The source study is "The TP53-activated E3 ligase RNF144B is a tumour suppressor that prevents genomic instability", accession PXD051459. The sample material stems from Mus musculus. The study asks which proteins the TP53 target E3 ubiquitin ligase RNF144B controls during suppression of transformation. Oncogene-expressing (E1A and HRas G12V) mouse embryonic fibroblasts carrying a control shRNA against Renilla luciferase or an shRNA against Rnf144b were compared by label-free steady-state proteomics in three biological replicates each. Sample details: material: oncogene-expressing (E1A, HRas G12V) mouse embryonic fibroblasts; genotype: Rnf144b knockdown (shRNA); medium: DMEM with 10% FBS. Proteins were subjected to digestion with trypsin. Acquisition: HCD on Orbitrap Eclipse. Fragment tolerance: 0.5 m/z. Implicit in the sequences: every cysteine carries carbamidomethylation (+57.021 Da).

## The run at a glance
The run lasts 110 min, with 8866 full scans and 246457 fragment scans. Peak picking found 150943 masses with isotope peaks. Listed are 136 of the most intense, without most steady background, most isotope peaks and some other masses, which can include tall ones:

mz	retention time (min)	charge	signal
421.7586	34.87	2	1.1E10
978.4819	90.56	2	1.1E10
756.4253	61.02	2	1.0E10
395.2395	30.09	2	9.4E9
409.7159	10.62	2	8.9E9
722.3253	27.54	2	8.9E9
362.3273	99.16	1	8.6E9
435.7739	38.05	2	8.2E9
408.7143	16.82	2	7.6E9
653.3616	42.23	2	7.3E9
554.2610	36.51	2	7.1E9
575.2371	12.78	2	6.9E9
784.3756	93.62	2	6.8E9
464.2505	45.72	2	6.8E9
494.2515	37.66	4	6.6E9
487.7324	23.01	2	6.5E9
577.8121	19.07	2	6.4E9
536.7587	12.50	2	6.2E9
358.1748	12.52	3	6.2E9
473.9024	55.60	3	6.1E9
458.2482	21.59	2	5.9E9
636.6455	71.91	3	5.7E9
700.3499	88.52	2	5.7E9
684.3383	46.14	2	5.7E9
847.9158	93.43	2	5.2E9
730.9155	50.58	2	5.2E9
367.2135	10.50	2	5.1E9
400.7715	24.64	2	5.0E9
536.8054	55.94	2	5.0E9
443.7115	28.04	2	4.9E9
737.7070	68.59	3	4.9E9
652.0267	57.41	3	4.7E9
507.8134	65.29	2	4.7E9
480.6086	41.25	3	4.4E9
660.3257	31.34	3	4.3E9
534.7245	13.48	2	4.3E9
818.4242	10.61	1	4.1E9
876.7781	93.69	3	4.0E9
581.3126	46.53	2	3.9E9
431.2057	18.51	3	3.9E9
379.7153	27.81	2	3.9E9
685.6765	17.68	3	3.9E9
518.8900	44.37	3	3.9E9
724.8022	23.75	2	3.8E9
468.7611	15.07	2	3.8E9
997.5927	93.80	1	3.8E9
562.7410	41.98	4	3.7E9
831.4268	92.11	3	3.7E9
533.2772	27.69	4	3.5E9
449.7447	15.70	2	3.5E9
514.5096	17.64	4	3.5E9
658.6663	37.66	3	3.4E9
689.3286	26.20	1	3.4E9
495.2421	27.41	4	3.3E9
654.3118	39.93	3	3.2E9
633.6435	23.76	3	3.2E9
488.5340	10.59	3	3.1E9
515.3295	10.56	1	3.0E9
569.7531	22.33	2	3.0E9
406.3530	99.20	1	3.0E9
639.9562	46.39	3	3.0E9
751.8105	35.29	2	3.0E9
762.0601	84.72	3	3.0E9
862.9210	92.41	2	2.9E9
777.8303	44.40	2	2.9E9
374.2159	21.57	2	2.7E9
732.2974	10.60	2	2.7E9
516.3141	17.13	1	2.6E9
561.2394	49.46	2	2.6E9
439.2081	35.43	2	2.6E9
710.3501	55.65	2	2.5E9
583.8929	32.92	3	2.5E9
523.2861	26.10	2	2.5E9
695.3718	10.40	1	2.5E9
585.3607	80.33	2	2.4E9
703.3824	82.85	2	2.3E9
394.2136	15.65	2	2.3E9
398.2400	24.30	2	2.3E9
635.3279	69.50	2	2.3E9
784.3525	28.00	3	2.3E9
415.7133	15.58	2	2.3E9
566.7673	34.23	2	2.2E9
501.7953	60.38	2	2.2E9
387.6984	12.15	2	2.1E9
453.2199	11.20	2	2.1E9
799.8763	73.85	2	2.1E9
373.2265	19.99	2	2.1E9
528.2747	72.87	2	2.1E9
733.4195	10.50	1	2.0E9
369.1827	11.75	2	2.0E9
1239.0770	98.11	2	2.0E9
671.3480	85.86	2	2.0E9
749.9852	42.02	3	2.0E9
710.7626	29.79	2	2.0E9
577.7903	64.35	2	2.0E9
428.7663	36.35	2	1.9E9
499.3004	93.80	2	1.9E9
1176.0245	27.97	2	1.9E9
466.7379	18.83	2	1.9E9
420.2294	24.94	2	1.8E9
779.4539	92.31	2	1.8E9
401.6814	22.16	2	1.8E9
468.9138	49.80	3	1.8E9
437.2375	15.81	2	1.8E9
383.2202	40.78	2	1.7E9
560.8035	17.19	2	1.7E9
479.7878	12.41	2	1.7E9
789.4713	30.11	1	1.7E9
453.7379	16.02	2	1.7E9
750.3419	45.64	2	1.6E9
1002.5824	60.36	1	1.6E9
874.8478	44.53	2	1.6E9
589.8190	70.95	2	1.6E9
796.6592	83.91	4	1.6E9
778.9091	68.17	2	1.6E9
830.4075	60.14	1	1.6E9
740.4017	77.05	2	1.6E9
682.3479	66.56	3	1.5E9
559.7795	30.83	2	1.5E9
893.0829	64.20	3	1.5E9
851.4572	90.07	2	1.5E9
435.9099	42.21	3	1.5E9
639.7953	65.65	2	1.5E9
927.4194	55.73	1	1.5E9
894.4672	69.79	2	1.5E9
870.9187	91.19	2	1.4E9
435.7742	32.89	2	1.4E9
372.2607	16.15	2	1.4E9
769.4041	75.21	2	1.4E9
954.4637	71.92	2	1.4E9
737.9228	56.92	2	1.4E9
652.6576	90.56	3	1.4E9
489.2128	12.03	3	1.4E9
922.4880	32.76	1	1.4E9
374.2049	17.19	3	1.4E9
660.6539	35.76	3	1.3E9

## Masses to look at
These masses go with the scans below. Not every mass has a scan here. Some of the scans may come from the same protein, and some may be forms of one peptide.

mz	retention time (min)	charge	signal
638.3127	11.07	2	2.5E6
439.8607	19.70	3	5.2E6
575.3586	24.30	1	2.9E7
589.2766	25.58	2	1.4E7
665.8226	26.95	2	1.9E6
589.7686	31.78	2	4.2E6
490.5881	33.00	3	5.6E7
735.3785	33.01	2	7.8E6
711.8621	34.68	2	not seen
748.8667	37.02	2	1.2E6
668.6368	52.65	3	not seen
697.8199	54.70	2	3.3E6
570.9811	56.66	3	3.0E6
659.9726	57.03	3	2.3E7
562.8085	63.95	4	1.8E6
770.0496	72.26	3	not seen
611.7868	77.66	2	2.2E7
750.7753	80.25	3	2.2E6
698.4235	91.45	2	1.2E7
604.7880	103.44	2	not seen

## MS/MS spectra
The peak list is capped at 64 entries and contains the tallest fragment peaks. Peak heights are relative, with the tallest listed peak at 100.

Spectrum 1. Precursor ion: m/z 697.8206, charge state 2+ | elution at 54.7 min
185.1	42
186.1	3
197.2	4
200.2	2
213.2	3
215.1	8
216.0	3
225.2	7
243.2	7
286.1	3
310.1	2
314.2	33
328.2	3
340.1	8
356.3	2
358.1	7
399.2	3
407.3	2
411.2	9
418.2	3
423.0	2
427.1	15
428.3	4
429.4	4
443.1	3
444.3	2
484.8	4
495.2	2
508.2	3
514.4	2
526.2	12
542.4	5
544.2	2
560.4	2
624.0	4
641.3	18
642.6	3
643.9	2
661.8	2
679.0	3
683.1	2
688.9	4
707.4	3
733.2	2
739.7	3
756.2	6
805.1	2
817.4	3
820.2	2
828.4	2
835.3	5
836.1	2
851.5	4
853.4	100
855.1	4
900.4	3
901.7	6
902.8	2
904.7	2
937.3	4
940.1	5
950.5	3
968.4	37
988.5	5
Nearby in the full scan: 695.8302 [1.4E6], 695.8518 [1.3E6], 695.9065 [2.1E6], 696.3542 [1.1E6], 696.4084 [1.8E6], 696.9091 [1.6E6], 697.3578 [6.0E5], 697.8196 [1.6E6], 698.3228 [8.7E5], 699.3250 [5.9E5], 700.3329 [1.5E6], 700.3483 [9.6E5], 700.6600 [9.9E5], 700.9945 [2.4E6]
Candidates:
- ALELDPDN[+0.9840]DTYK	very strong
Protein: Small glutamine-rich tetratricopeptide repeat-containing protein alpha (Sgta, Q8BJU0)
Labelled peaks:
185.1	42	b2
186.1	3	unknown
197.2	4	unknown
200.2	2	unknown
213.2	3	unknown
215.1	8	unknown
216.0	3	unknown
225.2	7	unknown
243.2	7	unknown
286.1	3	a3
310.1	2	y2
314.2	33	b3
328.2	3	unknown
340.1	8	unknown
356.3	2	unknown
358.1	7	unknown
399.2	3	a4
407.3	2	unknown
411.2	9	y3
418.2	3	unknown
423.0	2	unknown
427.1	15	y7++ or b4
428.3	4	unknown
429.4	4	unknown
443.1	3	unknown
444.3	2	unknown
484.8	4	unknown
495.2	2	unknown
508.2	3	y4-H2O
514.4	2	unknown
526.2	12	y4
542.4	5	b5
544.2	2	unknown
560.4	2	unknown
624.0	4	unknown
641.3	18	y5
642.6	3	unknown
643.9	2	unknown
661.8	2	unknown
679.0	3	unknown
683.1	2	unknown
688.9	4	unknown
707.4	3	unknown
733.2	2	unknown
739.7	3	unknown
756.2	6	y6
805.1	2	unknown
817.4	3	unknown
820.2	2	unknown
828.4	2	unknown
835.3	5	y7-H2O
836.1	2	y7-H2O M+1
851.5	4	unknown
853.4	100	y7
855.1	4	unknown
900.4	3	unknown
901.7	6	unknown
902.8	2	unknown
904.7	2	unknown
937.3	4	unknown
940.1	5	unknown
950.5	3	unknown
968.4	37	y8
988.5	5	unknown

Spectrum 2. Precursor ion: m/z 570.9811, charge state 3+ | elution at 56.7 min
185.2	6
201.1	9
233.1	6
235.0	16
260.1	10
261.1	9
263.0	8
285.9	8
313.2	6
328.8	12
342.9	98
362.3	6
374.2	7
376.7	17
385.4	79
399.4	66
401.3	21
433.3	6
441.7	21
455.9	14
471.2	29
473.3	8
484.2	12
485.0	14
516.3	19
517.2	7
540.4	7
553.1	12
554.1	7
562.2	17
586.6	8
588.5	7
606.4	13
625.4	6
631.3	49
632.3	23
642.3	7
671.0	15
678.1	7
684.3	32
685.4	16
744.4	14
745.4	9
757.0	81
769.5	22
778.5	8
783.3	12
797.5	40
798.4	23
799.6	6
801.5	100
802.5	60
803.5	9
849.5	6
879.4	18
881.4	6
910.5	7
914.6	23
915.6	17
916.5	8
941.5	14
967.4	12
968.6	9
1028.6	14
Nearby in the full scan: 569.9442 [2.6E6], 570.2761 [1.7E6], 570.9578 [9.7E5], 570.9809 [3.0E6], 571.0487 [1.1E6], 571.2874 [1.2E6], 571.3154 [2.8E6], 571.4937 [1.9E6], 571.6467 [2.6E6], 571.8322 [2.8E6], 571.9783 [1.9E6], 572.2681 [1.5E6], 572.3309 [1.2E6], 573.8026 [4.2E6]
Candidates:
- FRHENIIGIN[+0.9840]DIIR	strong
Protein: Mitogen-activated protein kinase 1 (Mapk1, P63085)
Labelled peaks:
185.2	6	unknown
201.1	9	y3++
233.1	6	unknown
235.0	16	unknown
260.1	10	unknown
261.1	9	unknown
263.0	8	unknown
285.9	8	b4++
313.2	6	unknown
328.8	12	unknown
342.9	98	b5++
362.3	6	unknown
374.2	7	unknown
376.7	17	unknown
385.4	79	unknown
399.4	66	b6++ or b10+++
401.3	21	y3
433.3	6	unknown
441.7	21	unknown
455.9	14	b7++
471.2	29	unknown
473.3	8	unknown
484.2	12	b8++
485.0	14	unknown
516.3	19	y4
517.2	7	y4 M+1
540.4	7	unknown
553.1	12	unknown
554.1	7	unknown
562.2	17	unknown
586.6	8	unknown
588.5	7	unknown
606.4	13	unknown
625.4	6	unknown
631.3	49	y5
632.3	23	y5 M+1
642.3	7	unknown
671.0	15	unknown
678.1	7	unknown
684.3	32	b5
685.4	16	b5 M+1
744.4	14	y6
745.4	9	unknown
757.0	81	unknown
769.5	22	unknown
778.5	8	unknown
783.3	12	unknown
797.5	40	b6
798.4	23	b6 M+1
799.6	6	unknown
801.5	100	y7
802.5	60	y7 M+1
803.5	9	unknown
849.5	6	unknown
879.4	18	unknown
881.4	6	unknown
910.5	7	b7
914.6	23	y8
915.6	17	y8 M+1
916.5	8	unknown
941.5	14	unknown
967.4	12	b8
968.6	9	b8 M+1
1028.6	14	unknown

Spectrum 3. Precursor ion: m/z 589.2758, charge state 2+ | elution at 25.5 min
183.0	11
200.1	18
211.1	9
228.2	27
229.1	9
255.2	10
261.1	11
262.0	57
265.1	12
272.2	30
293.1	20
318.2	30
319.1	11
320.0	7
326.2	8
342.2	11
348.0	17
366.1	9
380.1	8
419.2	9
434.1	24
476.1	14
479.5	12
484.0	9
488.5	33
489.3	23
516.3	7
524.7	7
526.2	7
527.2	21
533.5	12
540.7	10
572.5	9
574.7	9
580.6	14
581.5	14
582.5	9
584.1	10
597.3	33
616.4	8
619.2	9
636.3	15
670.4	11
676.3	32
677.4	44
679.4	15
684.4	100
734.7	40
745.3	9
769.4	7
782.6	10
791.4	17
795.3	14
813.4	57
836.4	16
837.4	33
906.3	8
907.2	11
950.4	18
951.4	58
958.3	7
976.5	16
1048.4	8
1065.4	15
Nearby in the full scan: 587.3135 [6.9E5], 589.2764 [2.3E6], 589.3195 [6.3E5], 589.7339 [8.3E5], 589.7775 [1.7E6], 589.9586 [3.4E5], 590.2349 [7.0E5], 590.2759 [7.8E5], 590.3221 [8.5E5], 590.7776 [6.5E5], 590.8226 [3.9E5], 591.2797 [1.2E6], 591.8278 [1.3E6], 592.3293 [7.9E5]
Candidates:
- LNNCGMGIGGGK	very strong
Protein: Ran GTPase-activating protein 1 (Rangap1, P46061)
Labelled peaks:
183.0	11	unknown
200.1	18	a2
211.1	9	b2-NH3
228.2	27	b2
229.1	9	unknown
255.2	10	unknown
261.1	11	y3
262.0	57	unknown
265.1	12	unknown
272.2	30	unknown
293.1	20	unknown
318.2	30	y4
319.1	11	unknown
320.0	7	unknown
326.2	8	unknown
342.2	11	b3
348.0	17	unknown
366.1	9	unknown
380.1	8	unknown
419.2	9	unknown
434.1	24	unknown
476.1	14	unknown
479.5	12	unknown
484.0	9	unknown
488.5	33	y6
489.3	23	unknown
516.3	7	unknown
524.7	7	unknown
526.2	7	unknown
527.2	21	unknown
533.5	12	unknown
540.7	10	unknown
572.5	9	unknown
574.7	9	unknown
580.6	14	unknown
581.5	14	unknown
582.5	9	unknown
584.1	10	unknown
597.3	33	unknown
616.4	8	unknown
619.2	9	y7
636.3	15	unknown
670.4	11	unknown
676.3	32	y8
677.4	44	unknown
679.4	15	unknown
684.4	100	unknown
734.7	40	unknown
745.3	9	unknown
769.4	7	unknown
782.6	10	unknown
791.4	17	unknown
795.3	14	unknown
813.4	57	unknown
836.4	16	y9
837.4	33	unknown
906.3	8	unknown
907.2	11	unknown
950.4	18	y10
951.4	58	unknown
958.3	7	unknown
976.5	16	unknown
1048.4	8	unknown
1065.4	15	unknown

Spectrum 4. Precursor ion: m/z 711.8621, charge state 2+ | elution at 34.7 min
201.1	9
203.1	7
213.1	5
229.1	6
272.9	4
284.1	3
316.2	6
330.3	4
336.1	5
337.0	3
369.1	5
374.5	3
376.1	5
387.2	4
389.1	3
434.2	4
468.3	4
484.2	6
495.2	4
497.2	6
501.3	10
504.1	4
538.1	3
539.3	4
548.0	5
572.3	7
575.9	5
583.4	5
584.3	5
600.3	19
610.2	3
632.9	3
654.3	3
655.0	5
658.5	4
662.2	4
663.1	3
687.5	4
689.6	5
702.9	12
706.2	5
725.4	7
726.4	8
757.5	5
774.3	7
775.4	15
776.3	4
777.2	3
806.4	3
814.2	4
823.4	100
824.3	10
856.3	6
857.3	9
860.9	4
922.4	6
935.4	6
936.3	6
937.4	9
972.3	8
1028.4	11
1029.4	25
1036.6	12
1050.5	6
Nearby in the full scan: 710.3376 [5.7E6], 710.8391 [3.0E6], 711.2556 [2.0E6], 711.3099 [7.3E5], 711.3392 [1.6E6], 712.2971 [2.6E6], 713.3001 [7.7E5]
Candidates:
- PMSANVPAASPAPGR	very strong
Protein: Death-inducer obliterator 1 (Dido1, Q8C9B9)
Labelled peaks:
201.1	9	a2
203.1	7	unknown
213.1	5	unknown
229.1	6	b2
272.9	4	unknown
284.1	3	unknown
316.2	6	b3
330.3	4	unknown
336.1	5	unknown
337.0	3	unknown
369.1	5	b4-H2O
374.5	3	unknown
376.1	5	unknown
387.2	4	b4
389.1	3	unknown
434.2	4	unknown
468.3	4	unknown
484.2	6	b5-NH3
495.2	4	unknown
497.2	6	y5
501.3	10	b5
504.1	4	unknown
538.1	3	unknown
539.3	4	unknown
548.0	5	unknown
572.3	7	a6
575.9	5	unknown
583.4	5	b6-NH3
584.3	5	y6
600.3	19	b6
610.2	3	unknown
632.9	3	unknown
654.3	3	unknown
655.0	5	unknown
658.5	4	unknown
662.2	4	unknown
663.1	3	unknown
687.5	4	unknown
689.6	5	unknown
702.9	12	p-H2O++
706.2	5	unknown
725.4	7	unknown
726.4	8	y8
757.5	5	unknown
774.3	7	unknown
775.4	15	unknown
776.3	4	unknown
777.2	3	unknown
806.4	3	y9-NH3
814.2	4	unknown
823.4	100	y9
824.3	10	y9 M+1
856.3	6	unknown
857.3	9	unknown
860.9	4	unknown
922.4	6	unknown
935.4	6	unknown
936.3	6	unknown
937.4	9	unknown
972.3	8	unknown
1028.4	11	unknown
1029.4	25	unknown
1036.6	12	y11
1050.5	6	unknown

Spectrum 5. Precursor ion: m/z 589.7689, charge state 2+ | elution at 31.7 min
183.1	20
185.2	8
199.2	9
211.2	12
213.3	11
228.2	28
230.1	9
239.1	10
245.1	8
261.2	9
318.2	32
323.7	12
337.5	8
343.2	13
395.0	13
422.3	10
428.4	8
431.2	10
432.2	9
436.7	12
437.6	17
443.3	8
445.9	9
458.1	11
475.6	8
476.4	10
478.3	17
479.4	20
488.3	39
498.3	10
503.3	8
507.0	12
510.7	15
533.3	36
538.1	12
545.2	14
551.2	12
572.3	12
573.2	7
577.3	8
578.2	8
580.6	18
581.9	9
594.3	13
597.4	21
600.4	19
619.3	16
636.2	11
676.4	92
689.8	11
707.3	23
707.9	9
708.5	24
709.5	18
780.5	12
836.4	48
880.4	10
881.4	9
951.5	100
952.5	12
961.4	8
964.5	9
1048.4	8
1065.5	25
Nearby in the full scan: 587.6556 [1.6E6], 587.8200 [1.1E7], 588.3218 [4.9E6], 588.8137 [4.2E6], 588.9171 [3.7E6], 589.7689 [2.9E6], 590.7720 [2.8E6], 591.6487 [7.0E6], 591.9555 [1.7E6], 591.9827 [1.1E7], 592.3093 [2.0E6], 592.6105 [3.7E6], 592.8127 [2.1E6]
Against scan 3, the neutral mass is about 0.99 Da heavier. Recurring here: scan 3's b2, y3, y4, y6, y7, y8 and y9.
Candidates:
- LNN[+0.9840]CGMGIGGGK	very strong
Protein: Ran GTPase-activating protein 1 (Rangap1, P46061)
Labelled peaks:
183.1	20	unknown
185.2	8	unknown
199.2	9	unknown
211.2	12	b2-NH3
213.3	11	unknown
228.2	28	b2
230.1	9	unknown
239.1	10	unknown
245.1	8	y6++
261.2	9	y3
318.2	32	y4
323.7	12	unknown
337.5	8	unknown
343.2	13	b3
395.0	13	unknown
422.3	10	unknown
428.4	8	unknown
431.2	10	y5
432.2	9	unknown
436.7	12	unknown
437.6	17	unknown
443.3	8	unknown
445.9	9	unknown
458.1	11	unknown
475.6	8	unknown
476.4	10	y10++
478.3	17	unknown
479.4	20	unknown
488.3	39	y6
498.3	10	unknown
503.3	8	b4
507.0	12	unknown
510.7	15	unknown
533.3	36	y11++
538.1	12	unknown
545.2	14	unknown
551.2	12	unknown
572.3	12	unknown
573.2	7	unknown
577.3	8	unknown
578.2	8	unknown
580.6	18	unknown
581.9	9	unknown
594.3	13	unknown
597.4	21	unknown
600.4	19	unknown
619.3	16	y7
636.2	11	unknown
676.4	92	y8
689.8	11	unknown
707.3	23	unknown
707.9	9	unknown
708.5	24	unknown
709.5	18	unknown
780.5	12	unknown
836.4	48	y9
880.4	10	unknown
881.4	9	unknown
951.5	100	y10
952.5	12	y10 M+1
961.4	8	unknown
964.5	9	unknown
1048.4	8	y11-NH3
1065.5	25	y11

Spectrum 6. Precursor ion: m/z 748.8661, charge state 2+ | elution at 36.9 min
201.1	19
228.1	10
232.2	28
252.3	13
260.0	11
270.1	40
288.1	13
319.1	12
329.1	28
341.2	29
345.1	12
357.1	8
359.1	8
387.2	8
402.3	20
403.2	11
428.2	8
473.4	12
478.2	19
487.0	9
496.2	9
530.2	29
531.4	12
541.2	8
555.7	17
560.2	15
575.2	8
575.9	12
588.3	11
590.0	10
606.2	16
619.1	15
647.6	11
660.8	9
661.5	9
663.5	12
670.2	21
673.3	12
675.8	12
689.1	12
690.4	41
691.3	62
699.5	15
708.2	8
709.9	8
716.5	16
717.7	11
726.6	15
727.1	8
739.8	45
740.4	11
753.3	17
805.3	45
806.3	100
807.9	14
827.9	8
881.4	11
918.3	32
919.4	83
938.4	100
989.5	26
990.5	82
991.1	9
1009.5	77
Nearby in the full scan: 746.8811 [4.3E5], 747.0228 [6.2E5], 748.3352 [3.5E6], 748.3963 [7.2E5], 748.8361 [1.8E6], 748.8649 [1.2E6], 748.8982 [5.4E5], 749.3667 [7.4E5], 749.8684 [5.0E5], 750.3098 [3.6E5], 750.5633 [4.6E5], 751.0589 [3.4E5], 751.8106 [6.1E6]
Candidates:
- LSSVTAGQFQDSEK	very strong
Protein: tRNA (32-2'-O)-methyltransferase regulator THADA (Thada, A8C756)
Labelled peaks:
201.1	19	b2
228.1	10	unknown
232.2	28	unknown
252.3	13	unknown
260.0	11	unknown
270.1	40	b3-H2O
288.1	13	b3
319.1	12	unknown
329.1	28	unknown
341.2	29	unknown
345.1	12	unknown
357.1	8	unknown
359.1	8	a4
387.2	8	b4
402.3	20	unknown
403.2	11	unknown
428.2	8	unknown
473.4	12	unknown
478.2	19	y4
487.0	9	unknown
496.2	9	unknown
530.2	29	unknown
531.4	12	unknown
541.2	8	b6-H2O
555.7	17	y10++
560.2	15	unknown
575.2	8	unknown
575.9	12	unknown
588.3	11	a7 or y5-H2O
590.0	10	unknown
606.2	16	y5
619.1	15	unknown
647.6	11	unknown
660.8	9	unknown
661.5	9	unknown
663.5	12	unknown
670.2	21	unknown
673.3	12	unknown
675.8	12	unknown
689.1	12	unknown
690.4	41	unknown
691.3	62	unknown
699.5	15	unknown
708.2	8	unknown
709.9	8	unknown
716.5	16	unknown
717.7	11	unknown
726.6	15	unknown
727.1	8	unknown
739.8	45	p-H2O++
740.4	11	unknown
753.3	17	y6
805.3	45	unknown
806.3	100	unknown
807.9	14	unknown
827.9	8	unknown
881.4	11	y7
918.3	32	unknown
919.4	83	unknown
938.4	100	y8
989.5	26	unknown
990.5	82	unknown
991.1	9	unknown
1009.5	77	y9

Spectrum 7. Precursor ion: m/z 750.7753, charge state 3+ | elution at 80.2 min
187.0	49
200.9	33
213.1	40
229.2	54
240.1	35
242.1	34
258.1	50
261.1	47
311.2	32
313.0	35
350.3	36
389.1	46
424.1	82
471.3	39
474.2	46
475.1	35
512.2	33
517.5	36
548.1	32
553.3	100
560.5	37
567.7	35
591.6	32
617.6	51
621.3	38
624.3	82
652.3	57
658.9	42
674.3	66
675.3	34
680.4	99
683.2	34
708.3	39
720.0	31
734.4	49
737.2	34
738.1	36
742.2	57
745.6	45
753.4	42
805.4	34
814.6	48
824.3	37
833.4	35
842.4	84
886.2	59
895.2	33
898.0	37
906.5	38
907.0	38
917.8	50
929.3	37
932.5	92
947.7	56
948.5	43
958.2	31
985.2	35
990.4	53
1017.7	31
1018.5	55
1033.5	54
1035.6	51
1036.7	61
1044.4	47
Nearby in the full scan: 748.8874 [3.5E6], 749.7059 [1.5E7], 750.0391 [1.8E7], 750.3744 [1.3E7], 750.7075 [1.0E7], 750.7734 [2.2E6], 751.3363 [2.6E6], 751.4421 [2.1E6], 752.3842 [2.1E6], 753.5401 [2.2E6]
Candidates:
- LVHLQTLVLNGN[+0.9840]PLLHAQLR	moderate
- LVHLQTLVLN[+0.9840]GNPLLHAQLR	very weak
Protein: Protein flightless-1 homolog (Flii, Q9JJ28)
Labelled peaks under the best match:
187.0	49	unknown
200.9	33	unknown
213.1	40	b2
229.2	54	unknown
240.1	35	unknown
242.1	34	unknown
258.1	50	unknown
261.1	47	unknown
311.2	32	unknown
313.0	35	unknown
350.3	36	b3
389.1	46	unknown
424.1	82	unknown
471.3	39	unknown
474.2	46	unknown
475.1	35	unknown
512.2	33	unknown
517.5	36	unknown
548.1	32	unknown
553.3	100	unknown
560.5	37	y10++
567.7	35	unknown
591.6	32	unknown
617.6	51	y11++
621.3	38	unknown
624.3	82	y5
652.3	57	b12++
658.9	42	unknown
674.3	66	unknown
675.3	34	unknown
680.4	99	unknown
683.2	34	unknown
708.3	39	unknown
720.0	31	unknown
734.4	49	unknown
737.2	34	unknown
738.1	36	unknown
742.2	57	unknown
745.6	45	unknown
753.4	42	unknown
805.4	34	unknown
814.6	48	unknown
824.3	37	unknown
833.4	35	unknown
842.4	84	unknown
886.2	59	unknown
895.2	33	unknown
898.0	37	unknown
906.5	38	unknown
907.0	38	unknown
917.8	50	unknown
929.3	37	unknown
932.5	92	unknown
947.7	56	y8
948.5	43	y8 M+1
958.2	31	unknown
985.2	35	unknown
990.4	53	unknown
1017.7	31	b9
1018.5	55	unknown
1033.5	54	unknown
1035.6	51	unknown
1036.7	61	unknown
1044.4	47	unknown

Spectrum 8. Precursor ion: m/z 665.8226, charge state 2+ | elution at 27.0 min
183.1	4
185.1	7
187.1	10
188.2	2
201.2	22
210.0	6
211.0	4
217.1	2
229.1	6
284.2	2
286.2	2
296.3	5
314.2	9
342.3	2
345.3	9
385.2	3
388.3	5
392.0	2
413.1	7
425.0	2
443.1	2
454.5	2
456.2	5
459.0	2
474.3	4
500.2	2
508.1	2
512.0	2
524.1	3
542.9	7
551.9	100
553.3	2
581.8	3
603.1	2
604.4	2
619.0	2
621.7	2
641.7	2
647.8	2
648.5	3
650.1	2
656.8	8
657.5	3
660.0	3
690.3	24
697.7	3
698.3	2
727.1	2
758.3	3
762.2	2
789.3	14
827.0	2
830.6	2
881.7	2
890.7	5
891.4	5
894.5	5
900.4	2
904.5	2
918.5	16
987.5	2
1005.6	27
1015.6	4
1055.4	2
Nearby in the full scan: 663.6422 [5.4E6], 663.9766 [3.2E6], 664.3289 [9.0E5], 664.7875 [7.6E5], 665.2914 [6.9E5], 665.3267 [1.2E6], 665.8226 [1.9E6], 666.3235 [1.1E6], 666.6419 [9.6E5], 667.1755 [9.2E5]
Candidates:
- EVPSEVSEEPTK	very strong
Protein: Unconventional prefoldin RPB5 interactor (Uri1, Q3TLD5)
Labelled peaks:
183.1	4	unknown
185.1	7	unknown
187.1	10	unknown
188.2	2	unknown
201.2	22	a2
210.0	6	unknown
211.0	4	unknown
217.1	2	unknown
229.1	6	b2
284.2	2	unknown
286.2	2	unknown
296.3	5	unknown
314.2	9	unknown
342.3	2	unknown
345.3	9	y3
385.2	3	a4
388.3	5	unknown
392.0	2	unknown
413.1	7	b4
425.0	2	unknown
443.1	2	unknown
454.5	2	unknown
456.2	5	y4-H2O
459.0	2	unknown
474.3	4	y4
500.2	2	unknown
508.1	2	unknown
512.0	2	unknown
524.1	3	unknown
542.9	7	unknown
551.9	100	y10++
553.3	2	unknown
581.8	3	unknown
603.1	2	y5
604.4	2	unknown
619.0	2	unknown
621.7	2	unknown
641.7	2	unknown
647.8	2	unknown
648.5	3	unknown
650.1	2	unknown
656.8	8	p-H2O++
657.5	3	unknown
660.0	3	unknown
690.3	24	y6
697.7	3	unknown
698.3	2	unknown
727.1	2	unknown
758.3	3	unknown
762.2	2	unknown
789.3	14	y7
827.0	2	unknown
830.6	2	unknown
881.7	2	unknown
890.7	5	unknown
891.4	5	unknown
894.5	5	unknown
900.4	2	unknown
904.5	2	unknown
918.5	16	y8
987.5	2	unknown
1005.6	27	y9
1015.6	4	unknown
1055.4	2	unknown

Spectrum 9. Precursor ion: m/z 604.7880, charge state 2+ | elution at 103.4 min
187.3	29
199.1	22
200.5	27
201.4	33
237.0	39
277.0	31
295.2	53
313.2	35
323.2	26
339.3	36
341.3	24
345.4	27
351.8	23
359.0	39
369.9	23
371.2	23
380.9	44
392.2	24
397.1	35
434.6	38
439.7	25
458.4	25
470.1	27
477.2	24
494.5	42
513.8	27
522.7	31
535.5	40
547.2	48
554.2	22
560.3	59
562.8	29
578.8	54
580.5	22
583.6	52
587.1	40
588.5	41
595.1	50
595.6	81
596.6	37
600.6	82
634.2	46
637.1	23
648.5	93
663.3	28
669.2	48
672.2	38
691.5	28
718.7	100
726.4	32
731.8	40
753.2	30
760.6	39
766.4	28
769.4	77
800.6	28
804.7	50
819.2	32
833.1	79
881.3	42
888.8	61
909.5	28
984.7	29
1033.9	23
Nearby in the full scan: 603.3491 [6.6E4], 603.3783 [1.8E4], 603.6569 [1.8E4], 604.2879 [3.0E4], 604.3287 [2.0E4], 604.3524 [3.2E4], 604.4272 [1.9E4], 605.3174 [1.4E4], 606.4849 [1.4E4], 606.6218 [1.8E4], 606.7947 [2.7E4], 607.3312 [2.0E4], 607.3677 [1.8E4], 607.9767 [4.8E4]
Candidates:
- AANATMATSGSAR	strong
Protein: Eukaryotic initiation factor 4A-III (Eif4a3, Q91VC3)
Labelled peaks:
187.3	29	unknown
199.1	22	unknown
200.5	27	unknown
201.4	33	unknown
237.0	39	unknown
277.0	31	unknown
295.2	53	unknown
313.2	35	unknown
323.2	26	unknown
339.3	36	unknown
341.3	24	unknown
345.4	27	unknown
351.8	23	unknown
359.0	39	unknown
369.9	23	unknown
371.2	23	unknown
380.9	44	unknown
392.2	24	unknown
397.1	35	unknown
434.6	38	unknown
439.7	25	unknown
458.4	25	unknown
470.1	27	unknown
477.2	24	y5
494.5	42	unknown
513.8	27	unknown
522.7	31	unknown
535.5	40	unknown
547.2	48	unknown
554.2	22	unknown
560.3	59	b6
562.8	29	unknown
578.8	54	unknown
580.5	22	unknown
583.6	52	unknown
587.1	40	unknown
588.5	41	unknown
595.1	50	unknown
595.6	81	p-H2O++
596.6	37	unknown
600.6	82	unknown
634.2	46	unknown
637.1	23	unknown
648.5	93	unknown
663.3	28	unknown
669.2	48	unknown
672.2	38	unknown
691.5	28	unknown
718.7	100	unknown
726.4	32	unknown
731.8	40	unknown
753.2	30	unknown
760.6	39	unknown
766.4	28	unknown
769.4	77	unknown
800.6	28	unknown
804.7	50	unknown
819.2	32	unknown
833.1	79	unknown
881.3	42	y9
888.8	61	unknown
909.5	28	unknown
984.7	29	unknown
1033.9	23	unknown

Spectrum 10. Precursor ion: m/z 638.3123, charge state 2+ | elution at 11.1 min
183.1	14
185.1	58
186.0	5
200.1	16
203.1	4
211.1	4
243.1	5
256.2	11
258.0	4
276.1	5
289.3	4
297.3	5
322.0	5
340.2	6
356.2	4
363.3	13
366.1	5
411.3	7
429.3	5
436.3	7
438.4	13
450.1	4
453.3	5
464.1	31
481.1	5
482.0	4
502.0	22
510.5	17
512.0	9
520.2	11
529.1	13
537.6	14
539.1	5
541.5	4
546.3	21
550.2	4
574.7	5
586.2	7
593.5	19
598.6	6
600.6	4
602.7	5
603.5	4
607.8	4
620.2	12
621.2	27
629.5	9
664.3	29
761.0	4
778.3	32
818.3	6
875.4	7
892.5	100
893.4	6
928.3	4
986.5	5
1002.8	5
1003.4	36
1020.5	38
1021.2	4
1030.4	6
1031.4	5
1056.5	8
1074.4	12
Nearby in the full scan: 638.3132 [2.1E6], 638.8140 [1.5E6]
Candidates:
- ALAQNNAETSEK	very strong
Protein: Rap1 GTPase-GDP dissociation stimulator 1 (Rap1gds1, E9Q912)
Labelled peaks:
183.1	14	unknown
185.1	58	b2
186.0	5	unknown
200.1	16	unknown
203.1	4	unknown
211.1	4	unknown
243.1	5	unknown
256.2	11	b3
258.0	4	unknown
276.1	5	y2
289.3	4	unknown
297.3	5	unknown
322.0	5	unknown
340.2	6	unknown
356.2	4	a4
363.3	13	y3
366.1	5	b4-H2O
411.3	7	unknown
429.3	5	unknown
436.3	7	unknown
438.4	13	unknown
450.1	4	unknown
453.3	5	unknown
464.1	31	y4
481.1	5	b5-NH3
482.0	4	unknown
502.0	22	unknown
510.5	17	unknown
512.0	9	unknown
520.2	11	unknown
529.1	13	unknown
537.6	14	unknown
539.1	5	unknown
541.5	4	unknown
546.3	21	y10++
550.2	4	unknown
574.7	5	unknown
586.2	7	unknown
593.5	19	y5
598.6	6	unknown
600.6	4	unknown
602.7	5	unknown
603.5	4	unknown
607.8	4	unknown
620.2	12	unknown
621.2	27	unknown
629.5	9	p-H2O++
664.3	29	y6
761.0	4	unknown
778.3	32	y7
818.3	6	unknown
875.4	7	y8-NH3
892.5	100	y8
893.4	6	y8 M+1
928.3	4	unknown
986.5	5	unknown
1002.8	5	unknown
1003.4	36	y9-NH3
1020.5	38	y9
1021.2	4	unknown
1030.4	6	unknown
1031.4	5	unknown
1056.5	8	unknown
1074.4	12	y10-NH3

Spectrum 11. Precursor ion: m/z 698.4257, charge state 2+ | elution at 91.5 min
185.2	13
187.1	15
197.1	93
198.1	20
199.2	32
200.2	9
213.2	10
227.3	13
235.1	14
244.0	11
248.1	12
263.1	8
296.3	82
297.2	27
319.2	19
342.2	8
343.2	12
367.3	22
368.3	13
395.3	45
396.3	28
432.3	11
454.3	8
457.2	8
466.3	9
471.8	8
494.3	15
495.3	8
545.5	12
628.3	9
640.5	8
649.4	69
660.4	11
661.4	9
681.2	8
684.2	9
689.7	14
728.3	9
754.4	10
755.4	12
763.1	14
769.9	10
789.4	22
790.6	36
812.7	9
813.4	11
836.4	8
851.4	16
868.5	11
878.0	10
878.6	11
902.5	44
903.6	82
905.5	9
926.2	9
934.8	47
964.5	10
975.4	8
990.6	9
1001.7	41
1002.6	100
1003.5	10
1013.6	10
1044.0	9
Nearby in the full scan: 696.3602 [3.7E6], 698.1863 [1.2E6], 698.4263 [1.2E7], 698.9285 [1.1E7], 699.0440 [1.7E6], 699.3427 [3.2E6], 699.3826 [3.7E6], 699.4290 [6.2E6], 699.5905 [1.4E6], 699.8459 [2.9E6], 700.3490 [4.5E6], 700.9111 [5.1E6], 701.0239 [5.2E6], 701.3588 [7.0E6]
Candidates:
- VPVVVLEDILATK	very strong
Protein: Chromatin assembly factor 1 subunit A (Chaf1a, Q9QWF0)
Labelled peaks:
185.2	13	unknown
187.1	15	unknown
197.1	93	b2
198.1	20	unknown
199.2	32	unknown
200.2	9	unknown
213.2	10	unknown
227.3	13	unknown
235.1	14	unknown
244.0	11	unknown
248.1	12	y2
263.1	8	unknown
296.3	82	b3
297.2	27	unknown
319.2	19	y3
342.2	8	unknown
343.2	12	unknown
367.3	22	a4
368.3	13	unknown
395.3	45	b4
396.3	28	unknown
432.3	11	y4
454.3	8	unknown
457.2	8	unknown
466.3	9	a5
471.8	8	unknown
494.3	15	b5
495.3	8	unknown
545.5	12	y5
628.3	9	unknown
640.5	8	unknown
649.4	69	unknown
660.4	11	y6
661.4	9	unknown
681.2	8	unknown
684.2	9	unknown
689.7	14	unknown
728.3	9	unknown
754.4	10	unknown
755.4	12	unknown
763.1	14	unknown
769.9	10	unknown
789.4	22	y7
790.6	36	unknown
812.7	9	unknown
813.4	11	unknown
836.4	8	unknown
851.4	16	b8
868.5	11	unknown
878.0	10	unknown
878.6	11	unknown
902.5	44	y8
903.6	82	unknown
905.5	9	unknown
926.2	9	unknown
934.8	47	unknown
964.5	10	b9
975.4	8	unknown
990.6	9	unknown
1001.7	41	y9
1002.6	100	unknown
1003.5	10	unknown
1013.6	10	unknown
1044.0	9	unknown

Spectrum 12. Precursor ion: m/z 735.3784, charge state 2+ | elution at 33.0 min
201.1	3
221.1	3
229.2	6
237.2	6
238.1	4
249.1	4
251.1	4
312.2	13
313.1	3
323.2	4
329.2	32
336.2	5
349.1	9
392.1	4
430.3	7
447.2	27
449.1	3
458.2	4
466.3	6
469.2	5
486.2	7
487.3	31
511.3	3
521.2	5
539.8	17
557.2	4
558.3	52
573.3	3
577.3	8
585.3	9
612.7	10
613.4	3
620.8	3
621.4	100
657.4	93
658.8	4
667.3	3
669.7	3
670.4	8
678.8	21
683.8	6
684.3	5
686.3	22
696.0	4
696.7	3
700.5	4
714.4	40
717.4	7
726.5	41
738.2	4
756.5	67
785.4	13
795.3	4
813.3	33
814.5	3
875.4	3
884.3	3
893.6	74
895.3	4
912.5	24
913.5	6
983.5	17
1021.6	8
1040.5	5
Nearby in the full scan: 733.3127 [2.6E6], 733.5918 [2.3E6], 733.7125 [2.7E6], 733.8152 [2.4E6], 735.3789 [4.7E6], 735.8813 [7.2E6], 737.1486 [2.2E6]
Candidates:
- LDYGQHVVAGTPGR	very strong
Protein: Eukaryotic initiation factor 4A-III (Eif4a3, Q91VC3)
Labelled peaks:
201.1	3	a2
221.1	3	unknown
229.2	6	b2
237.2	6	unknown
238.1	4	unknown
249.1	4	unknown
251.1	4	unknown
312.2	13	y3-NH3
313.1	3	unknown
323.2	4	unknown
329.2	32	y3
336.2	5	unknown
349.1	9	unknown
392.1	4	unknown
430.3	7	y4
447.2	27	y9++
449.1	3	b4
458.2	4	unknown
466.3	6	unknown
469.2	5	y5-H2O
486.2	7	unknown
487.3	31	y5
511.3	3	unknown
521.2	5	unknown
539.8	17	y11++
557.2	4	unknown
558.3	52	y6
573.3	3	unknown
577.3	8	b5
585.3	9	unknown
612.7	10	unknown
613.4	3	unknown
620.8	3	unknown
621.4	100	y12++
657.4	93	y7
658.8	4	unknown
667.3	3	unknown
669.7	3	unknown
670.4	8	unknown
678.8	21	y13++
683.8	6	unknown
684.3	5	unknown
686.3	22	a6
696.0	4	unknown
696.7	3	unknown
700.5	4	unknown
714.4	40	b6
717.4	7	unknown
726.5	41	p-H2O++
738.2	4	unknown
756.5	67	y8
785.4	13	a7
795.3	4	b7-H2O
813.3	33	b7
814.5	3	unknown
875.4	3	unknown
884.3	3	unknown
893.6	74	y9
895.3	4	unknown
912.5	24	b8
913.5	6	b8 M+1
983.5	17	b9
1021.6	8	y10
1040.5	5	b10

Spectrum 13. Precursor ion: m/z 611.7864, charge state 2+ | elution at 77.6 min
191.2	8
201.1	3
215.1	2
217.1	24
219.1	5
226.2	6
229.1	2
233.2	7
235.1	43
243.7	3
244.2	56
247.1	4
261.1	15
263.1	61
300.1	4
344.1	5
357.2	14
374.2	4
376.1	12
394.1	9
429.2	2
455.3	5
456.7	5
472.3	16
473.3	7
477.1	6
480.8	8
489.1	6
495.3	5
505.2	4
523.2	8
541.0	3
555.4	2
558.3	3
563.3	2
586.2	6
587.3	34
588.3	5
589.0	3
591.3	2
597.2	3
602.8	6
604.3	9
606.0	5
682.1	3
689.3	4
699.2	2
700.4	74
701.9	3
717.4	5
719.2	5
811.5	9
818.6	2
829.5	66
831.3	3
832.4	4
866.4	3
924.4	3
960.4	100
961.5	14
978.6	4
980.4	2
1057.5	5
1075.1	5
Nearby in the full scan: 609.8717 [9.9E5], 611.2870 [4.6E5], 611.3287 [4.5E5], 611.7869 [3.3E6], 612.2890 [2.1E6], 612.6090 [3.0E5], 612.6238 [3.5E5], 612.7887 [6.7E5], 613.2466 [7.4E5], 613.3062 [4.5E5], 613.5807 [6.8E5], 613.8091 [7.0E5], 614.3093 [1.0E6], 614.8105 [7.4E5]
Candidates:
- FDMELDDLPK	very strong
Protein: Mitogen-activated protein kinase 1 (Mapk1, P63085) (or a close relative)
Labelled peaks:
191.2	8	unknown
201.1	3	unknown
215.1	2	unknown
217.1	24	unknown
219.1	5	unknown
226.2	6	y2-H2O
229.1	2	unknown
233.2	7	unknown
235.1	43	a2
243.7	3	unknown
244.2	56	y2
247.1	4	unknown
261.1	15	unknown
263.1	61	b2
300.1	4	unknown
344.1	5	unknown
357.2	14	y3
374.2	4	unknown
376.1	12	b3-H2O
394.1	9	b3
429.2	2	unknown
455.3	5	y4-NH3
456.7	5	unknown
472.3	16	y4
473.3	7	y4 M+1
477.1	6	unknown
480.8	8	y8++
489.1	6	unknown
495.3	5	unknown
505.2	4	b4-H2O
523.2	8	b4
541.0	3	unknown
555.4	2	unknown
558.3	3	unknown
563.3	2	unknown
586.2	6	unknown
587.3	34	y5
588.3	5	y5 M+1
589.0	3	unknown
591.3	2	unknown
597.2	3	unknown
602.8	6	p-H2O++
604.3	9	unknown
606.0	5	unknown
682.1	3	unknown
689.3	4	unknown
699.2	2	unknown
700.4	74	y6
701.9	3	unknown
717.4	5	unknown
719.2	5	unknown
811.5	9	y7-H2O
818.6	2	unknown
829.5	66	y7
831.3	3	unknown
832.4	4	unknown
866.4	3	b7
924.4	3	unknown
960.4	100	y8
961.5	14	y8 M+1
978.6	4	unknown
980.4	2	unknown
1057.5	5	y9-H2O
1075.1	5	unknown

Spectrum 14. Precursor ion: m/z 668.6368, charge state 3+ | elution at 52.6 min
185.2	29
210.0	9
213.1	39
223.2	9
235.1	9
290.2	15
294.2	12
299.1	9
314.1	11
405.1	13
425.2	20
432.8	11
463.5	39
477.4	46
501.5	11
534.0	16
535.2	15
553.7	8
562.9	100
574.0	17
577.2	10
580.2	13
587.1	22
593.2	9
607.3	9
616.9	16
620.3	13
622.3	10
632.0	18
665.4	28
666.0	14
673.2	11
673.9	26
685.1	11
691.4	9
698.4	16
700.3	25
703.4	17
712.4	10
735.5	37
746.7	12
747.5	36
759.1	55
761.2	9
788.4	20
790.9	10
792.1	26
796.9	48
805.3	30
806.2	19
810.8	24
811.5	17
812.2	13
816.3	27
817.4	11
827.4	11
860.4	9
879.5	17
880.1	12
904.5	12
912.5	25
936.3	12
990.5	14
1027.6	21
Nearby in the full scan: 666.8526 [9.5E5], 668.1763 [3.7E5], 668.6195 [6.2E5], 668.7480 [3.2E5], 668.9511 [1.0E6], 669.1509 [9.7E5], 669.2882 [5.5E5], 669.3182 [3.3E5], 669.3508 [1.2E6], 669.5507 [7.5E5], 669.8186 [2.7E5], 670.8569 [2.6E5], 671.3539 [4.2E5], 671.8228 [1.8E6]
Candidates:
- NEPCSSSSSESDLQTVFK at M+2	weak
Protein: Putative E3 ubiquitin-protein ligase UBR7 (Ubr7, Q8BU04), if the peptide is right
Labelled peaks:
185.2	29	unknown
210.0	9	unknown
213.1	39	unknown
223.2	9	unknown
235.1	9	unknown
290.2	15	unknown
294.2	12	y2
299.1	9	unknown
314.1	11	unknown
405.1	13	unknown
425.2	20	unknown
432.8	11	unknown
463.5	39	unknown
477.4	46	unknown
501.5	11	unknown
534.0	16	y9++
535.2	15	unknown
553.7	8	unknown
562.9	100	unknown
574.0	17	unknown
577.2	10	y10++ or b11++
580.2	13	unknown
587.1	22	unknown
593.2	9	unknown
607.3	9	unknown
616.9	16	unknown
620.3	13	unknown
622.3	10	y5
632.0	18	unknown
665.4	28	unknown
666.0	14	unknown
673.2	11	unknown
673.9	26	unknown
685.1	11	unknown
691.4	9	unknown
698.4	16	unknown
700.3	25	unknown
703.4	17	unknown
712.4	10	unknown
735.5	37	y6
746.7	12	unknown
747.5	36	unknown
759.1	55	unknown
761.2	9	unknown
788.4	20	unknown
790.9	10	unknown
792.1	26	unknown
796.9	48	unknown
805.3	30	b15++
806.2	19	unknown
810.8	24	unknown
811.5	17	unknown
812.2	13	unknown
816.3	27	unknown
817.4	11	unknown
827.4	11	unknown
860.4	9	unknown
879.5	17	unknown
880.1	12	y16++
904.5	12	unknown
912.5	25	unknown
936.3	12	b9
990.5	14	unknown
1027.6	21	unknown

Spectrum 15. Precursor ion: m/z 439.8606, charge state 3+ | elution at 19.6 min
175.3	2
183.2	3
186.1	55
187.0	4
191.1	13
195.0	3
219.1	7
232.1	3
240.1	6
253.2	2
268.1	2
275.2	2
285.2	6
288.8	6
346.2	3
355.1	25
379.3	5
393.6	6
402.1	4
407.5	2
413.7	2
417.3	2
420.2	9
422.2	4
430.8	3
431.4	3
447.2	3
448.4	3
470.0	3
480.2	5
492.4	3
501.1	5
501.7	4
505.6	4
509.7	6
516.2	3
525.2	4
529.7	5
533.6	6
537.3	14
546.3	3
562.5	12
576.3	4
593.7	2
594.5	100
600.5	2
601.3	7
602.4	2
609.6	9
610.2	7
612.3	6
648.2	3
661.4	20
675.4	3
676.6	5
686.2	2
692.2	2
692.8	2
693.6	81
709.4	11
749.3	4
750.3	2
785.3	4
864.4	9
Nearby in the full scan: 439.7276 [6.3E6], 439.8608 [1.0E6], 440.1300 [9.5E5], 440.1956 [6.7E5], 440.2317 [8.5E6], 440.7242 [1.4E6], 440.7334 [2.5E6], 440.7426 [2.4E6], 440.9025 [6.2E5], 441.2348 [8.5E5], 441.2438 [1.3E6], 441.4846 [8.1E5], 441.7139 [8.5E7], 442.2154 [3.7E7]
Candidates:
- VCGHDTDIMNR	strong
Protein: Chromatin assembly factor 1 subunit A (Chaf1a, Q9QWF0)
Labelled peaks:
175.3	2	unknown
183.2	3	unknown
186.1	55	unknown
187.0	4	unknown
191.1	13	unknown
195.0	3	unknown
219.1	7	unknown
232.1	3	a2
240.1	6	unknown
253.2	2	unknown
268.1	2	unknown
275.2	2	unknown
285.2	6	unknown
288.8	6	unknown
346.2	3	unknown
355.1	25	unknown
379.3	5	unknown
393.6	6	unknown
402.1	4	unknown
407.5	2	unknown
413.7	2	unknown
417.3	2	unknown
420.2	9	y3
422.2	4	unknown
430.8	3	unknown
431.4	3	unknown
447.2	3	unknown
448.4	3	unknown
470.0	3	unknown
480.2	5	unknown
492.4	3	unknown
501.1	5	unknown
501.7	4	unknown
505.6	4	unknown
509.7	6	unknown
516.2	3	unknown
525.2	4	unknown
529.7	5	unknown
533.6	6	unknown
537.3	14	unknown
546.3	3	unknown
562.5	12	unknown
576.3	4	unknown
593.7	2	unknown
594.5	100	unknown
600.5	2	unknown
601.3	7	unknown
602.4	2	unknown
609.6	9	y10++
610.2	7	unknown
612.3	6	unknown
648.2	3	y5
661.4	20	unknown
675.4	3	unknown
676.6	5	unknown
686.2	2	unknown
692.2	2	unknown
692.8	2	unknown
693.6	81	unknown
709.4	11	unknown
749.3	4	y6
750.3	2	unknown
785.3	4	b7
864.4	9	y7

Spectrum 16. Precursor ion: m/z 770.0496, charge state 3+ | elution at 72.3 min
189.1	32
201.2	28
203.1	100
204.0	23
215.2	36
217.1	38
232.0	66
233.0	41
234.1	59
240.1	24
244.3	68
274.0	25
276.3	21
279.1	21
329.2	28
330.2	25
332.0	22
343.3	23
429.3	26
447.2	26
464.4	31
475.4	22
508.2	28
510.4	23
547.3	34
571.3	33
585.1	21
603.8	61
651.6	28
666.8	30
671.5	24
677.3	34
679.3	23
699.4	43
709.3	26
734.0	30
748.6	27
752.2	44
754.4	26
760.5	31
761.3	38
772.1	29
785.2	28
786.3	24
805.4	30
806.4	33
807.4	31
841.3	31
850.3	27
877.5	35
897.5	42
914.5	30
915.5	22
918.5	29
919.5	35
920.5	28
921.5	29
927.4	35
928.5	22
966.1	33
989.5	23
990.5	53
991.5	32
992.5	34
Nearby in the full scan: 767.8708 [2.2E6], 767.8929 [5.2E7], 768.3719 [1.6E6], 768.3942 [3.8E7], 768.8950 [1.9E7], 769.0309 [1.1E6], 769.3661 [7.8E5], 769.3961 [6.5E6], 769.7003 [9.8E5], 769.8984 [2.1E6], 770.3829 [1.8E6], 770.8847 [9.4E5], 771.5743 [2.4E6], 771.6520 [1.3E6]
Candidates:
- DQEVLLQTGRALGNICYDSR	weak
Protein: a variant or close relative of Rap1 GTPase-GDP dissociation stimulator 1 (Rap1gds1, E9Q912), if the peptide is right
Labelled peaks:
189.1	32	unknown
201.2	28	unknown
203.1	100	unknown
204.0	23	unknown
215.2	36	unknown
217.1	38	unknown
232.0	66	unknown
233.0	41	unknown
234.1	59	unknown
240.1	24	unknown
244.3	68	unknown
274.0	25	unknown
276.3	21	unknown
279.1	21	unknown
329.2	28	unknown
330.2	25	unknown
332.0	22	unknown
343.3	23	unknown
429.3	26	unknown
447.2	26	unknown
464.4	31	y7++ or b8++
475.4	22	unknown
508.2	28	unknown
510.4	23	unknown
547.3	34	unknown
571.3	33	b10++
585.1	21	b5 or y10++
603.8	61	unknown
651.6	28	unknown
666.8	30	unknown
671.5	24	unknown
677.3	34	unknown
679.3	23	unknown
699.4	43	unknown
709.3	26	unknown
734.0	30	unknown
748.6	27	b14++
752.2	44	unknown
754.4	26	unknown
760.5	31	unknown
761.3	38	unknown
772.1	29	unknown
785.2	28	unknown
786.3	24	unknown
805.4	30	unknown
806.4	33	unknown
807.4	31	unknown
841.3	31	unknown
850.3	27	unknown
877.5	35	unknown
897.5	42	unknown
914.5	30	unknown
915.5	22	unknown
918.5	29	unknown
919.5	35	unknown
920.5	28	unknown
921.5	29	unknown
927.4	35	y7
928.5	22	y7 M+1
966.1	33	unknown
989.5	23	unknown
990.5	53	unknown
991.5	32	unknown
992.5	34	unknown

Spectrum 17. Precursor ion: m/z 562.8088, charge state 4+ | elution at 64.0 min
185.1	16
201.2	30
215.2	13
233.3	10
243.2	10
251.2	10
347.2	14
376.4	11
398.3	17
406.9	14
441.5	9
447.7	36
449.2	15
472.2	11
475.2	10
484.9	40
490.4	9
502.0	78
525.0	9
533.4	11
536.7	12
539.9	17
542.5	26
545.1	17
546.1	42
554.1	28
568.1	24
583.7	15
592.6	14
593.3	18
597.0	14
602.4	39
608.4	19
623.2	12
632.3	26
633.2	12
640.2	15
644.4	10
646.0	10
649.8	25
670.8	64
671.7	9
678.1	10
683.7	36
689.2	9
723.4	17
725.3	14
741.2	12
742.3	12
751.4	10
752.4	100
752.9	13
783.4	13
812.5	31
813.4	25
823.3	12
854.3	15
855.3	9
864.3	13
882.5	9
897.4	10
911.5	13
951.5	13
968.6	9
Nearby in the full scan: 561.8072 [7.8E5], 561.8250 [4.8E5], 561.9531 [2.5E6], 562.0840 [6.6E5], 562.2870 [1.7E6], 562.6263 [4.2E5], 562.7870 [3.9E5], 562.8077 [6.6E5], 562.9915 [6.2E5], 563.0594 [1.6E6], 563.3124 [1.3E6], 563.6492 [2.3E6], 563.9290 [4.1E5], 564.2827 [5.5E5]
Candidates:
- SLLLHCVQLTDGVSQIHSIK	very strong
Protein: tRNA (32-2'-O)-methyltransferase regulator THADA (Thada, A8C756)
Labelled peaks:
185.1	16	unknown
201.2	30	b2
215.2	13	unknown
233.3	10	unknown
243.2	10	unknown
251.2	10	unknown
347.2	14	y3
376.4	11	unknown
398.3	17	unknown
406.9	14	y7++
441.5	9	unknown
447.7	36	unknown
449.2	15	unknown
472.2	11	unknown
475.2	10	unknown
484.9	40	y9++
490.4	9	unknown
502.0	78	unknown
525.0	9	unknown
533.4	11	unknown
536.7	12	unknown
539.9	17	unknown
542.5	26	y10++
545.1	17	unknown
546.1	42	unknown
554.1	28	unknown
568.1	24	unknown
583.7	15	unknown
592.6	14	unknown
593.3	18	unknown
597.0	14	unknown
602.4	39	unknown
608.4	19	unknown
623.2	12	unknown
632.3	26	unknown
633.2	12	unknown
640.2	15	unknown
644.4	10	unknown
646.0	10	unknown
649.8	25	unknown
670.8	64	unknown
671.7	9	unknown
678.1	10	unknown
683.7	36	y18+++
689.2	9	unknown
723.4	17	unknown
725.3	14	y6
741.2	12	unknown
742.3	12	unknown
751.4	10	unknown
752.4	100	unknown
752.9	13	unknown
783.4	13	unknown
812.5	31	y7
813.4	25	unknown
823.3	12	b7
854.3	15	unknown
855.3	9	unknown
864.3	13	unknown
882.5	9	unknown
897.4	10	unknown
911.5	13	y8 or y16++
951.5	13	b8 or b17++
968.6	9	y9

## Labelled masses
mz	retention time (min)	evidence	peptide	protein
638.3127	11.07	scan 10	ALAQNNAETSEK	Rap1gds1
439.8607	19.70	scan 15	VCGHDTDIMNR	Chaf1a
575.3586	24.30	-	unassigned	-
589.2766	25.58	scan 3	LNNCGMGIGGGK	Rangap1
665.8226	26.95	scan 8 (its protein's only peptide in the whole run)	EVPSEVSEEPTK	Uri1 (rests on one peptide)
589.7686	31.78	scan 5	LNN[+0.9840]CGMGIGGGK	Rangap1
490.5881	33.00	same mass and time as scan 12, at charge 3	LDYGQHVVAGTPGR	Eif4a3
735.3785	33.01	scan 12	LDYGQHVVAGTPGR	Eif4a3
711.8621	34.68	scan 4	PMSANVPAASPAPGR	Dido1
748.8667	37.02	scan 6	LSSVTAGQFQDSEK	Thada
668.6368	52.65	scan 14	NEPCSSSSSESDLQTVFK at M+2 (uncertain)	Ubr7, if the peptide is right
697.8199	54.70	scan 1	ALELDPDN[+0.9840]DTYK	Sgta
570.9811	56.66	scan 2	FRHENIIGIN[+0.9840]DIIR	Mapk1
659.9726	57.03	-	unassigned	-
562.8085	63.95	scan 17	SLLLHCVQLTDGVSQIHSIK	Thada
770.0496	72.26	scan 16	DQEVLLQTGRALGNICYDSR (uncertain)	a variant or close relative of Rap1gds1, if the peptide is right
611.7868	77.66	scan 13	FDMELDDLPK	Mapk1 (or a close relative)
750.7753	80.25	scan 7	LVHLQTLVLNGN[+0.9840]PLLHAQLR (site uncertain)	Flii
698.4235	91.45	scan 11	VPVVVLEDILATK	Chaf1a
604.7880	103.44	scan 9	AANATMATSGSAR	Eif4a3

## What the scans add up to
- Scans 2 and 13: 2 peptides of Mitogen-activated protein kinase 1 (Mapk1, P63085). These scans cover residues 76-89 and 329-338 of its 358 residues. 1 of the peptides could also come from a close relative.
- Scans 6 and 17: 2 peptides of tRNA (32-2'-O)-methyltransferase regulator THADA (Thada, A8C756). These scans cover residues 37-56 and 804-817 of its 1938 residues.
- Scans 9 and 12: 2 peptides of Eukaryotic initiation factor 4A-III (Eif4a3, Q91VC3). These scans cover residues 2-14 and 153-166 of its 411 residues.
- Scans 11 and 15: 2 peptides of Chromatin assembly factor 1 subunit A (Chaf1a, Q9QWF0). These scans cover residues 221-233 and 504-514 of its 911 residues.